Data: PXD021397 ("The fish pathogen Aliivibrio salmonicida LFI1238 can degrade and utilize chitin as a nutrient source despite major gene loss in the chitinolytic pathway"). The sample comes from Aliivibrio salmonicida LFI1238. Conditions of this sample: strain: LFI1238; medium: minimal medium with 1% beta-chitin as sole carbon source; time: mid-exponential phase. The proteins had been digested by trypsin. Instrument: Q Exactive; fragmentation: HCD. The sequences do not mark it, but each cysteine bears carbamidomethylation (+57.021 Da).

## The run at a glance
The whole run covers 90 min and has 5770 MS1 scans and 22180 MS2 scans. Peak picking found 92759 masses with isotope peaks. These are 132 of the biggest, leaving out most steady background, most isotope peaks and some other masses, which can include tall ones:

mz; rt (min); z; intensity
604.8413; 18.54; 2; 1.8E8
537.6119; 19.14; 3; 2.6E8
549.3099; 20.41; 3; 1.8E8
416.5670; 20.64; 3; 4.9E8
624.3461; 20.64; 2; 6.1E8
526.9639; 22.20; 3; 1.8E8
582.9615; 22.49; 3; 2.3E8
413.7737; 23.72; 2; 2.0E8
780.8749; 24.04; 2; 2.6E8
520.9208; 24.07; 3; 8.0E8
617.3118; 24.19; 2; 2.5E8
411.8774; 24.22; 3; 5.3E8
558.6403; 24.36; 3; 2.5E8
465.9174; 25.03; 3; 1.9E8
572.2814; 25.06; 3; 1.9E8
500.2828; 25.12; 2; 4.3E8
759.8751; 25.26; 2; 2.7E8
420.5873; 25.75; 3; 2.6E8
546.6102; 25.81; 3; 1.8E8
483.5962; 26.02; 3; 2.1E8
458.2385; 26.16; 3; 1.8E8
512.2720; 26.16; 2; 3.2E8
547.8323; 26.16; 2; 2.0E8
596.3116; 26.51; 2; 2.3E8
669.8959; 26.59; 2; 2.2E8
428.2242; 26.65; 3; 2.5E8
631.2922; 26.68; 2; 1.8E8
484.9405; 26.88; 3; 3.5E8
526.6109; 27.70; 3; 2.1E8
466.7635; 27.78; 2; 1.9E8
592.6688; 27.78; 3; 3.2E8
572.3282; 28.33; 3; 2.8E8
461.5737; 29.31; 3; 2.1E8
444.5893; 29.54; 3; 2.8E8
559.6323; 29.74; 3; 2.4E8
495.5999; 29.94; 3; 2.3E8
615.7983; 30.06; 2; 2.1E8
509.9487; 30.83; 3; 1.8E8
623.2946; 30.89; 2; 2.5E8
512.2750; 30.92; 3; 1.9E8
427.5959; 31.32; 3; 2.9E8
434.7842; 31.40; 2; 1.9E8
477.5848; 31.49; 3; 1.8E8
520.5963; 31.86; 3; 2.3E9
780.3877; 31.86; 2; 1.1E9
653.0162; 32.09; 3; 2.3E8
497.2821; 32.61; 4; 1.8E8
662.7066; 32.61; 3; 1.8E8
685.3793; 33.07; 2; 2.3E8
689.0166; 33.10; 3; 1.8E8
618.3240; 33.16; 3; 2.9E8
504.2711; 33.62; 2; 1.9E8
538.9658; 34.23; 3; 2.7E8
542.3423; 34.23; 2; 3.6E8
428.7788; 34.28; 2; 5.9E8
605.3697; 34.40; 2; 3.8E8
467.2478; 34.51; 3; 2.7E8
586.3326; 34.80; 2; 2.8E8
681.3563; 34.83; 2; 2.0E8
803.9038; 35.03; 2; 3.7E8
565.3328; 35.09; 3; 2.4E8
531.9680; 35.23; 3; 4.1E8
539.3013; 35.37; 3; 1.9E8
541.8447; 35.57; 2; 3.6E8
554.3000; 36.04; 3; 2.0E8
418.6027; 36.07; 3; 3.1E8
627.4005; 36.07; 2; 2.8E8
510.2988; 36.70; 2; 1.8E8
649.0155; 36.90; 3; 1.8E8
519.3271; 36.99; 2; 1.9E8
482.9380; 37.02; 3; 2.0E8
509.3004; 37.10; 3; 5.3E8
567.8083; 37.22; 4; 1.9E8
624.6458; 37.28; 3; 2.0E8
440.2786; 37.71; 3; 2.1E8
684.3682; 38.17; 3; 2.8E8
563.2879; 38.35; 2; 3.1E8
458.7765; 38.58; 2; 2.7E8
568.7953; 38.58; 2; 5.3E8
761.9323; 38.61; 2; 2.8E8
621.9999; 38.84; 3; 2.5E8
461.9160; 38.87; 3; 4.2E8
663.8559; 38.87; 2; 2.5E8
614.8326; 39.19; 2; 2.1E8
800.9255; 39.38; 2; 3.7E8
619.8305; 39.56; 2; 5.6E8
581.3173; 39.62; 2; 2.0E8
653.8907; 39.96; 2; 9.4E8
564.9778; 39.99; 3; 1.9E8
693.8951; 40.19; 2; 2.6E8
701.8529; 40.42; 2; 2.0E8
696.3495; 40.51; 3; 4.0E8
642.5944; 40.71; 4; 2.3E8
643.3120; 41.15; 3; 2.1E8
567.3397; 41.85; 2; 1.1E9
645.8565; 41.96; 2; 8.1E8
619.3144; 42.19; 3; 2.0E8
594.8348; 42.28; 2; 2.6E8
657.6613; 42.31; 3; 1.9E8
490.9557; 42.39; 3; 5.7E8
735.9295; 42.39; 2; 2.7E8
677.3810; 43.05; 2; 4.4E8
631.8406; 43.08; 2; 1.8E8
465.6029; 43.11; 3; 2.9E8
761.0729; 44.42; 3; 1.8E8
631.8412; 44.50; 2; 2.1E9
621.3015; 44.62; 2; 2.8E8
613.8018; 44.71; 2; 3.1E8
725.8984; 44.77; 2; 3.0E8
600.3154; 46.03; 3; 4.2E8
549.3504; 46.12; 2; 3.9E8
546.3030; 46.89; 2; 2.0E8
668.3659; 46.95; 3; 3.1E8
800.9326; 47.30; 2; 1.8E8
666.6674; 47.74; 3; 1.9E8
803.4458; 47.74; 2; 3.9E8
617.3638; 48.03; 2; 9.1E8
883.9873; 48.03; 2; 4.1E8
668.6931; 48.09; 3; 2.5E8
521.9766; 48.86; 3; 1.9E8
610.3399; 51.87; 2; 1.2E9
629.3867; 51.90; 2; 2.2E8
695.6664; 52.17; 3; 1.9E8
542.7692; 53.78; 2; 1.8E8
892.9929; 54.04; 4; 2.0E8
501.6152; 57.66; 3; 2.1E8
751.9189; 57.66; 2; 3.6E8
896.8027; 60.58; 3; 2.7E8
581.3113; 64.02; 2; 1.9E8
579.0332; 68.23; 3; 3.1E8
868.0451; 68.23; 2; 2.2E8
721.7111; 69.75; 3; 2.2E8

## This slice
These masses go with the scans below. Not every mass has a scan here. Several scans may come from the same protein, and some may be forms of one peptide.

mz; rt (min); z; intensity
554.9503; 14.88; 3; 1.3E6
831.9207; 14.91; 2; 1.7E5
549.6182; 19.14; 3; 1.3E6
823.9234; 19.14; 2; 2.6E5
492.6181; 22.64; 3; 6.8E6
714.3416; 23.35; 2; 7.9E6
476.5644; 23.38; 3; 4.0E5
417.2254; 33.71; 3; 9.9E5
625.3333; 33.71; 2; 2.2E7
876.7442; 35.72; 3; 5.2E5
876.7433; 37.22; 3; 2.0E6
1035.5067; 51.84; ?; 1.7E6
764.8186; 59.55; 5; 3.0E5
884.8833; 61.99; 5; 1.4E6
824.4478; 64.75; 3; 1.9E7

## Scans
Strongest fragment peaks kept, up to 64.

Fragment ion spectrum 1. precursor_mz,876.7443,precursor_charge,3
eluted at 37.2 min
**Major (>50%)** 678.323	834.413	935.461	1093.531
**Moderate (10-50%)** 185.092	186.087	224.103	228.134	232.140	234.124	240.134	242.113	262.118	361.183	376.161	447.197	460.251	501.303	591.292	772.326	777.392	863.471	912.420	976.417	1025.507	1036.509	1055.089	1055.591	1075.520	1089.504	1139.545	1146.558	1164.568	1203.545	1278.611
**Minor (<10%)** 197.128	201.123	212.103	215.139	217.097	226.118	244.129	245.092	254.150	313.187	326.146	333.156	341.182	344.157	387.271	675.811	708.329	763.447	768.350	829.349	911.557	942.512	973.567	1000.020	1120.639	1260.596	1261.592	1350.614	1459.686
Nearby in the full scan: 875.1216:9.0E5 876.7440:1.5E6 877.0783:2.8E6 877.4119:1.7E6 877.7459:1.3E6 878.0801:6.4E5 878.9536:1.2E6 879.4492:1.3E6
Identified fragments: 232.14 = y2 +GR | 361.18 = y3 +E | 460.25 = y4 +V | 591.29 = y5 +M | 678.32 = y6 +S | 777.39 = y7 +V | 834.41 = y8 +G | 935.46 = y9 +T | 1036.51 = y10 +T | 1093.53 = y11 +G | 1164.57 = y12 +A | 1278.61 = y13 +N | 772.33 = b7 | 829.35 = b8 +G | 976.42 = b9 +F | 1089.50 = b10 +I | 1203.55 = b11 +N | 1350.61 = b12 +F | 675.81 = b12^2 | 768.35 = b14^2 +NA | 344.16 = y3-NH3 | 1075.52 = y11-H2O | 1146.56 = y12-H2O | 1260.60 = y13-H2O | 1261.59 = y13-NH3 | 242.11 = b3-H2O | 341.18 = b4-H2O | 708.33 = b7-CH4SO | 912.42 = b9-CH4SO | 1025.51 = b10-CH4SO | 1139.55 = b11-CH4SO | 186.09 = int(NA) | 201.12 = int(TV) | 226.12 = int(GVS-H2O) | 228.13 = int(IN) | 234.12 = int(NF-CO) | 244.13 = int(GVS) | 262.12 = int(NF) | 333.16 = int(FNA) | 376.16 = int(NFN) | 447.20 = int(NFNA)
Plausible peptides:
- GTTVM[Oxidation]HEGFINFNAGTTGVSMVEGR (near certain)
From: 2,3,4,5-tetrahydropyridine-2,6-dicarboxylate N-succinyltransferase (dapD, B6EGE4)

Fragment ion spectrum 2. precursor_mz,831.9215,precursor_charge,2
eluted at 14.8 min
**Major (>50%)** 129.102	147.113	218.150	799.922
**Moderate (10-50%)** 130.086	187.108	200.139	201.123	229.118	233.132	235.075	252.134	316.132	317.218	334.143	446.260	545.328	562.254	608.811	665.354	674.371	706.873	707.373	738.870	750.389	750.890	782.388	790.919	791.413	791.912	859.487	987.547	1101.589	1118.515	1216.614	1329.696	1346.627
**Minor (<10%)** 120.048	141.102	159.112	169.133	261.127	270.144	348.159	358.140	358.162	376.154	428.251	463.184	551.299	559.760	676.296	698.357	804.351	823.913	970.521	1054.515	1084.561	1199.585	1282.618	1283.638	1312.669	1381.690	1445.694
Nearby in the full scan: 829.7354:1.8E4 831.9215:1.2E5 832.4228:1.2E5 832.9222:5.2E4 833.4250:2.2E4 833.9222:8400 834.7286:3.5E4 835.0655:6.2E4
Identified fragments: 147.11 = y1 +K | 218.15 = y2 +A | 317.22 = y3 +V | 446.26 = y4 +E | 545.33 = y5 +V | 674.37 = y6 +E | 859.49 = y8 +GK | 987.55 = y9 +Q | 1101.59 = y10 +N | 551.30 = y10^2 | 1216.61 = y11 +D | 608.81 = y11^2 | 1329.70 = y12 +L | 665.35 = y12^2 | 738.87 = y13^2 +M[Oxidation] | 782.39 = y14^2 +S | 187.11 = b2 +VS | 334.14 = b3 +M[Oxidation] | 562.25 = b5 +LD | 676.30 = b6 +N | 804.35 = b7 +Q | 1118.52 = b10 +GKE | 559.76 = b10^2 | 1346.63 = b12 +VE | 1445.69 = b13 +V | 129.10 = y1-H2O | 130.09 = y1-NH3 | 200.14 = y2-H2O | 201.12 = y2-NH3 | 428.25 = y4-H2O | 970.52 = y9-NH3 | 1084.56 = y10-NH3 | 1312.67 = y12-NH3 | 706.87 = y13-CH4SO^2 | 750.39 = y14-CH4SO^2 | 270.14 = b3-CH4SO | 316.13 = b3-H2O | 1054.52 = b10-CH4SO | 1282.62 = b12-CH4SO | 1381.69 = b13-CH4SO | 159.11 = a2 | 799.92 = precursor-CH4SO^2 | 229.12 = int(LD) | 233.13 = int(M[Oxidation]L-CO) | 235.08 = int(SM[Oxidation]) | 261.13 = int(M[Oxidation]L) | 348.16 = int(SM[Oxidation]L) | 358.16 = int(EVE) | 376.15 = int(M[Oxidation]LD) | 463.18 = int(SM[Oxidation]LD) | 707.37 = y13-CH4SO^2 isotope | 750.89 = y14-CH4SO^2 isotope
Plausible peptides:
- VSM[Oxidation]LDNQGKEVEVAK (near certain)
From: 2,3,4,5-tetrahydropyridine-2,6-dicarboxylate N-succinyltransferase (dapD, B6EGE4)

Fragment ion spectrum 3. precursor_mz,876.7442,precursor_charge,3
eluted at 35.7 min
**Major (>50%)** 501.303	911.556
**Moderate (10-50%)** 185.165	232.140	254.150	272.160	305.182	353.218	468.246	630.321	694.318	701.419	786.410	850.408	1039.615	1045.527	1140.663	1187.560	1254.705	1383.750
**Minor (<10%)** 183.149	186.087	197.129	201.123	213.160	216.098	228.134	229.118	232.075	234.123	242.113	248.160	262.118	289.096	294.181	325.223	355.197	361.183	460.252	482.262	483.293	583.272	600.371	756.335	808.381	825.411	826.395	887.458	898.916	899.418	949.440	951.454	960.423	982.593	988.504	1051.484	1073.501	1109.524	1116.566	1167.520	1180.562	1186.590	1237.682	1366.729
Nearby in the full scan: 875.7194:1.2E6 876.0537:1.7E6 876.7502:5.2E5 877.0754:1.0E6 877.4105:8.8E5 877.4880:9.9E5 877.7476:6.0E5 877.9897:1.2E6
Same precursor as scan 1. A modification may sit on another residue here, which would move the fragments between the two sites. Shared peaks include scan 1's y2, y3 and y4.
Identified fragments: 232.14 = y2 +GR | 361.18 = y3 +E | 460.25 = y4 +V | 694.32 = y6 +SM[Oxidation] | 850.41 = y8 +GV | 951.45 = y9 +T | 1109.52 = y11 +GT | 1180.56 = y12 +A | 756.34 = b7 | 960.42 = b9 +GF | 1073.50 = b10 +I | 1187.56 = b11 +N | 630.32 = y6-CH4SO | 786.41 = y8-CH4SO | 887.46 = y9-CH4SO | 988.50 = y10-CH4SO | 1045.53 = y11-CH4SO | 1116.57 = y12-CH4SO | 826.40 = y16-NH3^2 | 242.11 = b3-H2O
Plausible peptides:
- GTTVMHEGFINFNAGTTGVSM[Oxidation]VEGR (near certain)
From: 2,3,4,5-tetrahydropyridine-2,6-dicarboxylate N-succinyltransferase (dapD, B6EGE4)
Likely interfering peptide: GLTVENTGAPITVPVGTK, 2+, precursor 877.49. Ions: 248.16 = y2 | 272.16 = b3 | 305.18 = y3 | 501.30 = y5 | 600.37 = y6 | 701.42 = y7 | 911.56 = y9 | 982.59 = y10 | 1039.62 = y11 | 1140.66 = y12 | 1254.71 = y13 | 1383.75 = y14

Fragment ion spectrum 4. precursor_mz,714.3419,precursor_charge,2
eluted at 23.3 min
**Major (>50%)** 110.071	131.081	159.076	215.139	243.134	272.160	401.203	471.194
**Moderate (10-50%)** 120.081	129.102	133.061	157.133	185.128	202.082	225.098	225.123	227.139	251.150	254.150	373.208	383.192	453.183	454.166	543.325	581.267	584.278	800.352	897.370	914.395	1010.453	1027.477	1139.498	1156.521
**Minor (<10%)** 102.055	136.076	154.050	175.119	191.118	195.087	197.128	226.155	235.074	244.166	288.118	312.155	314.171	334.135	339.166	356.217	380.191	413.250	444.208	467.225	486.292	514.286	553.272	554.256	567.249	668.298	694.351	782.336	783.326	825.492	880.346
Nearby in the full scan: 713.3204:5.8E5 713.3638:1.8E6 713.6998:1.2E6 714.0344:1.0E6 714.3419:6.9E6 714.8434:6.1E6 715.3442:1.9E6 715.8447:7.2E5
Identified fragments: 133.06 = y1 +N | 334.14 = y3 +SN | 471.19 = y4 +H | 584.28 = y5 +L | 800.35 = y7 +SE | 914.40 = y8 +N | 1027.48 = y9 +L | 1156.52 = y10 +E | 159.08 = b2 +SA | 272.16 = b3 +I | 401.20 = b4 +E | 514.29 = b5 +L | 453.18 = y4-H2O | 454.17 = y4-NH3 | 567.25 = y5-NH3 | 782.34 = y7-H2O | 783.33 = y7-NH3 | 897.37 = y8-NH3 | 1010.45 = y9-NH3 | 1139.50 = y10-NH3 | 254.15 = b3-H2O | 383.19 = b4-H2O | 131.08 = a2 | 244.17 = a3 | 373.21 = a4 | 486.29 = a5 | 157.13 = int(AI-CO) | 185.13 = int(AI) | 202.08 = int(NS) | 215.14 = int(IE-CO) | 225.10 = int(HS) | 225.12 = int(IE-H2O) | 243.13 = int(IE) | 251.15 = int(LH) | 314.17 = int(AIE) | 356.22 = int(IEL) | 380.19 = int(ELH) | 444.21 = int(ELNS) | 467.23 = int(SELH) | 102.06 = immonium E | 110.07 = immonium H
Plausible peptides:
- SAIELNSELHSNN (near certain)
From: 2,3,4,5-tetrahydropyridine-2,6-dicarboxylate N-succinyltransferase (dapD, B6EGE4)

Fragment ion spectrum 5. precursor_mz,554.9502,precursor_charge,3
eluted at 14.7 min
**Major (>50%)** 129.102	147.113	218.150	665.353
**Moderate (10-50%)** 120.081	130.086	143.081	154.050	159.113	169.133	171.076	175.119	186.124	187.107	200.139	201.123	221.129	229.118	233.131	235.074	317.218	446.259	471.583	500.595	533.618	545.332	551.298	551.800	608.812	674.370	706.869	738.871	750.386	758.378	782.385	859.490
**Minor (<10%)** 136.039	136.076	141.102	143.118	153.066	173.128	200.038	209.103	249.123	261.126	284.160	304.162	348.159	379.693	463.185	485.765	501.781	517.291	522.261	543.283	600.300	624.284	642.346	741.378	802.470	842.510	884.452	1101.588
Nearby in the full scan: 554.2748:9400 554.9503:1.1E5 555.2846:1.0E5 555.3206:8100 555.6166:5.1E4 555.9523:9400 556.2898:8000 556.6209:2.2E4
Same neutral mass as scan 2, at another charge and at about the same time. Shared peaks include scan 2's y6, y8, y10, y10^2, y11^2, y12^2, y13^2 and y14^2.
Identified fragments: 147.11 = y1 +K | 218.15 = y2 +A | 317.22 = y3 +V | 159.11 = y3^2 | 446.26 = y4 +E | 545.33 = y5 +V | 674.37 = y6 +E | 802.47 = y7 +K | 859.49 = y8 +G | 1101.59 = y10 +NQ | 551.30 = y10^2 | 608.81 = y11^2 +D | 665.35 = y12^2 +L | 738.87 = y13^2 +M[Oxidation] | 782.39 = y14^2 +S | 187.11 = b2 +VS | 129.10 = y1-H2O | 130.09 = y1-NH3 | 200.14 = y2-H2O | 201.12 = y2-NH3 | 485.77 = y9-NH3^2 | 706.87 = y13-CH4SO^2 | 750.39 = y14-CH4SO^2 | 533.62 = precursor-CH4SO^3 | 186.12 = int(GK) | 229.12 = int(LD) | 233.13 = int(M[Oxidation]L-CO) | 235.07 = int(SM[Oxidation]) | 261.13 = int(M[Oxidation]L) | 348.16 = int(SM[Oxidation]L) | 463.19 = int(SM[Oxidation]LD)
Plausible peptides:
- VSM[Oxidation]LDNQGKEVEVAK (near certain)
From: 2,3,4,5-tetrahydropyridine-2,6-dicarboxylate N-succinyltransferase (dapD, B6EGE4)

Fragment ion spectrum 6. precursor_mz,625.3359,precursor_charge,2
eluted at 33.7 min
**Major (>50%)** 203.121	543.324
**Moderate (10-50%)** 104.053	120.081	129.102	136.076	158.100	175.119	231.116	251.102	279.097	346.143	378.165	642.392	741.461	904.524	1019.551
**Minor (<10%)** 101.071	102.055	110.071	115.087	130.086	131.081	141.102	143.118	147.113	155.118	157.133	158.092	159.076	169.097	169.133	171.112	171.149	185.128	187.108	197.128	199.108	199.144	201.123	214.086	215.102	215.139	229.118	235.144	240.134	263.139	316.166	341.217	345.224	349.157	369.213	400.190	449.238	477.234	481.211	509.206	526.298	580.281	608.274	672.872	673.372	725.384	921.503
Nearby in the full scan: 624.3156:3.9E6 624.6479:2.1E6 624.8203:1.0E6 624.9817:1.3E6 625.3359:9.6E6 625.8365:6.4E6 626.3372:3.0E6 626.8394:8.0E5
Identified fragments: 175.12 = y1 +R | 345.22 = y3 +GI | 543.32 = y5 +PT | 642.39 = y6 +V | 741.46 = y7 +V | 904.52 = y8 +Y | 1019.55 = y9 +D | 231.12 = b2 +MV | 346.14 = b3 +D | 509.21 = b4 +Y | 608.27 = b5 +V | 158.09 = y1-NH3 | 526.30 = y5-NH3 | 203.12 = a2 | 481.21 = a4 | 580.28 = a5 | 131.08 = int(TG-CO) | 143.12 = int(GI-CO) | 159.08 = int(TG) | 169.13 = int(VP-CO) | 171.11 = int(GI) | 171.15 = int(VV-CO) | 187.11 = int(VD-CO) | 197.13 = int(VP) | 199.11 = int(PT) | 199.14 = int(VV) | 215.10 = int(VD) | 235.14 = int(YV-CO) | 251.10 = int(DY-CO) | 263.14 = int(YV) | 279.10 = int(DY) | 369.21 = int(PTGI) | 378.17 = int(VDY) | 477.23 = int(VDYV) | 104.05 = immonium M | 136.08 = immonium Y
Plausible peptides:
- MVDYVVPTGIR (near certain)
From: 2,3,4,5-tetrahydropyridine-2,6-dicarboxylate N-succinyltransferase (dapD, B6EGE4)

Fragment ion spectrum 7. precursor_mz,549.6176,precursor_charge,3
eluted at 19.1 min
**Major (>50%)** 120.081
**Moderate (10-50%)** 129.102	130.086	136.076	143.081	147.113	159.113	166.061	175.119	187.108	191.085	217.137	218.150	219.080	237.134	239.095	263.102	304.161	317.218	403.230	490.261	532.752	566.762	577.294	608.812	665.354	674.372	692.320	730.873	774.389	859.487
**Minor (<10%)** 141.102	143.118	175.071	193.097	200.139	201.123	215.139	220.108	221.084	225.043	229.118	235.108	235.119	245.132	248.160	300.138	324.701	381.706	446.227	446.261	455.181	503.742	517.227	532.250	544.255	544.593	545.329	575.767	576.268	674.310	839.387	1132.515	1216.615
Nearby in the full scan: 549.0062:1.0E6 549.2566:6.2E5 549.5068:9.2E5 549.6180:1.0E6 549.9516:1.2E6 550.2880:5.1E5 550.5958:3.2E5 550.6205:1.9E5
Relative to scan 2, the neutral mass is about 16.00 Da lighter. The peaks in common include that scan's y3, y4, y5, y6, y8, y11, y11^2 and y12^2. Moved by the same mass, divided by the ion's charge: scan 2's y13^2 to 730.87, y14^2 to 774.39.
Identified fragments: 147.11 = y1 +K | 218.15 = y2 +A | 317.22 = y3 +V | 159.11 = y3^2 | 446.26 = y4 +E | 545.33 = y5 +V | 674.37 = y6 +E | 859.49 = y8 +GK | 1216.62 = y11 +DNQ | 608.81 = y11^2 | 665.35 = y12^2 +L | 730.87 = y13^2 +M | 774.39 = y14^2 +S | 187.11 = b2 +VS | 129.10 = y1-H2O | 130.09 = y1-NH3 | 200.14 = y2-H2O | 201.12 = y2-NH3 | 300.14 = b3-H2O
Plausible peptides:
- VSMLDNQGKEVEVAK (near certain)
From: 2,3,4,5-tetrahydropyridine-2,6-dicarboxylate N-succinyltransferase (dapD, B6EGE4)

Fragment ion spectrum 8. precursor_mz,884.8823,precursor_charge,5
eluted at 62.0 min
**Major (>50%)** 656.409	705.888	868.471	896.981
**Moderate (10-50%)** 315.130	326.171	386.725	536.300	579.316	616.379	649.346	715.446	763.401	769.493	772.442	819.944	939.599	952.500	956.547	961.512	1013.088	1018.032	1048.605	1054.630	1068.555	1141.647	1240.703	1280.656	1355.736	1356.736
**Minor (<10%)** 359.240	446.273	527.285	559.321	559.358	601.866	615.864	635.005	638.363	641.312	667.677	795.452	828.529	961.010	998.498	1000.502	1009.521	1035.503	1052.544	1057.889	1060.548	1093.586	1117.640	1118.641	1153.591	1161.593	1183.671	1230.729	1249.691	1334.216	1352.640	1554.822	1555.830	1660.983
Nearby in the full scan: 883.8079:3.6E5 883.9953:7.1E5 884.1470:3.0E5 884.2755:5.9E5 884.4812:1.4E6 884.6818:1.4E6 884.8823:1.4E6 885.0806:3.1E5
Identified fragments: 772.44 = y6 | 386.73 = y6^2 | 536.30 = y9^2 +LAD | 649.35 = y11^2 +PE | 705.89 = y12^2 +L | 763.40 = y13^2 +D | 819.94 = y14^2 +I | 868.47 = y15^2 +P | 579.32 = y15^3 | 896.98 = y16^2 +G | 961.01 = y17^2 +Q | 1018.03 = y18^2 +N | 1068.56 = y19^2 +T | 1161.59 = y20^2 +W | 1117.64 = b11 | 559.32 = b11^2 | 1230.73 = b12 +I | 615.86 = b12^2 | 1660.98 = b16 | 956.55 = b18^2 +HN | 1013.09 = b19^2 +I | 1048.61 = b20^2 +A | 1141.65 = b21^2 +W | 1280.66 = y11-NH3 | 952.50 = y17-NH3^2 | 1009.52 = y18-NH3^2 | 326.17 = int(PID) | 961.51 = y17^2 isotope | 1118.64 = b11 isotope
Plausible peptides:
- LVKPHGTVLDGIFGLLHNIAWTNQGPIDLPELADRQIEAR with an M+3 precursor (very likely)
From: 2,3,4,5-tetrahydropyridine-2,6-dicarboxylate N-succinyltransferase (dapD, B6EGE4)

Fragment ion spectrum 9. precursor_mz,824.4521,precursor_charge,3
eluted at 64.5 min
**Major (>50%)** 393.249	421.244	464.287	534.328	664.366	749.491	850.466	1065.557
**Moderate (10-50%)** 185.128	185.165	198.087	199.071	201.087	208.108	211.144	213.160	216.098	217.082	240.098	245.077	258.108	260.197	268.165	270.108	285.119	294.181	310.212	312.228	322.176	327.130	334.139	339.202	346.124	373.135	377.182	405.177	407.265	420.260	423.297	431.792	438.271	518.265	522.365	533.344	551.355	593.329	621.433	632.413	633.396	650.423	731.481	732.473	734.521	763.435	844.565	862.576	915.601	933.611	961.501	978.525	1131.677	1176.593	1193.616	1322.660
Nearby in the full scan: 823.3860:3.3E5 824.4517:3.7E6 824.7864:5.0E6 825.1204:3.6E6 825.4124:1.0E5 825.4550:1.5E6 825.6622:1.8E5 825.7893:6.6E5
Identified fragments: 260.20 = y2 +LK | 407.27 = y3 +F | 464.29 = y4 +G | 593.33 = y5 +E | 664.37 = y6 +A | 763.44 = y7 +V | 850.47 = y8 +S | 978.53 = y9 +Q | 1065.56 = y10 +S | 1193.62 = y11 +Q | 1322.66 = y12 +E | 339.20 = b3 +QPL | 438.27 = b4 +V | 551.36 = b5 +L | 650.42 = b6 +V | 749.49 = b7 +V | 862.58 = b8 +L | 933.61 = b9 +A | 961.50 = y9-NH3 | 1176.59 = y11-NH3 | 208.11 = b2-H2O | 322.18 = b3-NH3 | 420.26 = b4-H2O | 421.24 = b4-NH3 | 533.34 = b5-H2O | 534.33 = b5-NH3 | 632.41 = b6-H2O | 633.40 = b6-NH3 | 731.48 = b7-H2O | 844.57 = b8-H2O | 915.60 = b9-H2O | 1131.68 = b11-H2O | 185.13 = int(LA) | 185.17 = int(LV-CO) | 198.09 = int(QS-H2O) | 199.07 = int(TD-H2O) | 201.09 = int(AE) | 211.14 = int(PL) | 213.16 = int(LV) | 216.10 = int(QS) | 217.08 = int(TD) | 240.10 = int(EQ-H2O) | 245.08 = int(DE) | 258.11 = int(EQ) | 310.21 = int(PLV) | 312.23 = int(VLV) | 334.14 = int(EGF) | 346.12 = int(TDE) | 373.14 = int(DEQ) | 405.18 = int(AEGF) | 423.30 = int(PLVL) | 522.37 = int(PLVLV) | 621.43 = int(PLVLVV)
Plausible peptides:
- QPLVLVVLATDEQSQSVAEGFLK (near certain)
From: 2,3,4,5-tetrahydropyridine-2,6-dicarboxylate N-succinyltransferase (dapD, B6EGE4)

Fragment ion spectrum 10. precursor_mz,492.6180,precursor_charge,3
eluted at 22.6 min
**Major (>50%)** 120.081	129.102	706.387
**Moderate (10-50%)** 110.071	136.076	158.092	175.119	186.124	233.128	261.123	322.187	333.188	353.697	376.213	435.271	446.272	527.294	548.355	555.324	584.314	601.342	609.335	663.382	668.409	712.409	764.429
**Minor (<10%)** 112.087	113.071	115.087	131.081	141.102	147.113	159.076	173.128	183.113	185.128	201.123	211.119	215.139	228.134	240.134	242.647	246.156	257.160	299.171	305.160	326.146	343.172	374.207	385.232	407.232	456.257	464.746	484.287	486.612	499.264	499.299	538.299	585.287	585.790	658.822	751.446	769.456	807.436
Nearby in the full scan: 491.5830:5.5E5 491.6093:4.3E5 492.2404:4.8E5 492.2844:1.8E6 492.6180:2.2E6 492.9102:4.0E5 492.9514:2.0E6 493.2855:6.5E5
Identified fragments: 175.12 = y1 +R | 322.19 = y2 +F | 435.27 = y3 +L | 548.36 = y4 +L | 663.38 = y5 +D | 764.43 = y6 +T | 343.17 = b3 +ARD | 456.26 = b4 +L | 527.29 = b5 +A | 584.31 = b6 +G | 712.41 = b7 +K | 407.23 = b8^2 +T | 464.75 = b9^2 +D | 158.09 = y1-NH3 | 305.16 = y2-NH3 | 374.21 = y6-NH3^2 | 211.12 = b2-NH3 | 326.15 = b3-NH3 | 499.30 = a5 | 486.61 = precursor-H2O^3 | 112.09 = immonium R-NH3 | 120.08 = immonium F
Plausible peptides:
- ARDLAGKTDLLFR (near certain)
From: 2,3,4,5-tetrahydropyridine-2,6-dicarboxylate N-succinyltransferase (dapD, B6EGE4)
Likely interfering peptide: KQVQALTPYLSAR, 3+, precursor 492.28. Ions: 246.16 = y2 | 257.16 = b2 | 333.19 = y3 | 446.27 = y4 | 484.29 = b4 | 555.32 = b5 | 609.34 = y5 | 668.41 = b6 | 706.39 = y6 | 769.46 = b7 | 807.44 = y7

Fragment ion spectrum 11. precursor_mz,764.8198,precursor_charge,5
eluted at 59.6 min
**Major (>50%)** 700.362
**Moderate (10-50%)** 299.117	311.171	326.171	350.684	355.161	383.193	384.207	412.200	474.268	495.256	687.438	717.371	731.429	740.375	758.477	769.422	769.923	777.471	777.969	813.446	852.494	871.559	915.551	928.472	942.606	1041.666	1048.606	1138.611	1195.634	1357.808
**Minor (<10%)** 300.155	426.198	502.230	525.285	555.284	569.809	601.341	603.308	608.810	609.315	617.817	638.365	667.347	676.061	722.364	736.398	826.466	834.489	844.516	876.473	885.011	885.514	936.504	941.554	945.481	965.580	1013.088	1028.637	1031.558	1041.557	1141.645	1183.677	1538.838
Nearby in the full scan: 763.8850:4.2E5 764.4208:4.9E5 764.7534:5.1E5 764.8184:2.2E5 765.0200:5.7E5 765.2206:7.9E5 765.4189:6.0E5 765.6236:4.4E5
Identified fragments: 474.27 = y4 | 603.31 = y5 +E | 700.36 = y6 +P | 350.68 = y6^2 | 813.45 = y7 +L | 928.47 = y8 +D | 1041.56 = y9 +I | 1138.61 = y10 +P | 569.81 = y10^2 | 1195.63 = y11 +G | 1013.09 = b19^2 | 1048.61 = b20^2 +A | 1141.65 = b21^2 +W | 300.16 = int(LAD) | 326.17 = int(PID) | 383.19 = int(GPID)
Plausible peptides:
- LVKPHGTVLDGIFGLLHNIAWTNQGPIDLPELADR (very likely)
From: 2,3,4,5-tetrahydropyridine-2,6-dicarboxylate N-succinyltransferase (dapD, B6EGE4)

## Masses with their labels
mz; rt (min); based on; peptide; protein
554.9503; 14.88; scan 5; VSM[Oxidation]LDNQGKEVEVAK; dapD
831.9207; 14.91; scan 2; VSM[Oxidation]LDNQGKEVEVAK; dapD
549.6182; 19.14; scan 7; VSMLDNQGKEVEVAK; dapD
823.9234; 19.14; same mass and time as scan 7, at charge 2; VSMLDNQGKEVEVAK; dapD
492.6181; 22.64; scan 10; ARDLAGKTDLLFR; dapD
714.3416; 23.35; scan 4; SAIELNSELHSNN; dapD
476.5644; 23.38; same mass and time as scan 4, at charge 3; SAIELNSELHSNN; dapD
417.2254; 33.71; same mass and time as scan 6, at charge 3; MVDYVVPTGIR; dapD
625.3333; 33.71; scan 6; MVDYVVPTGIR; dapD
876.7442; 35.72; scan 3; GTTVMHEGFINFNAGTTGVSM[Oxidation]VEGR; dapD
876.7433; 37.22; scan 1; GTTVM[Oxidation]HEGFINFNAGTTGVSMVEGR; dapD
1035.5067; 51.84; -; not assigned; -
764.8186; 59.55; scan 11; LVKPHGTVLDGIFGLLHNIAWTNQGPIDLPELADR; dapD
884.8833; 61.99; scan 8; LVKPHGTVLDGIFGLLHNIAWTNQGPIDLPELADRQIEAR with an M+3 precursor; dapD
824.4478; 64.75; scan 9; QPLVLVVLATDEQSQSVAEGFLK; dapD

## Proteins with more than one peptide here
- Scans 1, 2, 3, 4, 5, 6, 7, 8, 9, 10 and 11: 8 peptides of 2,3,4,5-tetrahydropyridine-2,6-dicarboxylate N-succinyltransferase (dapD, B6EGE4). These scans cover residues 93-115, 123-162, 179-189, 205-229, 296-323 and 338-350 of its 350 residues.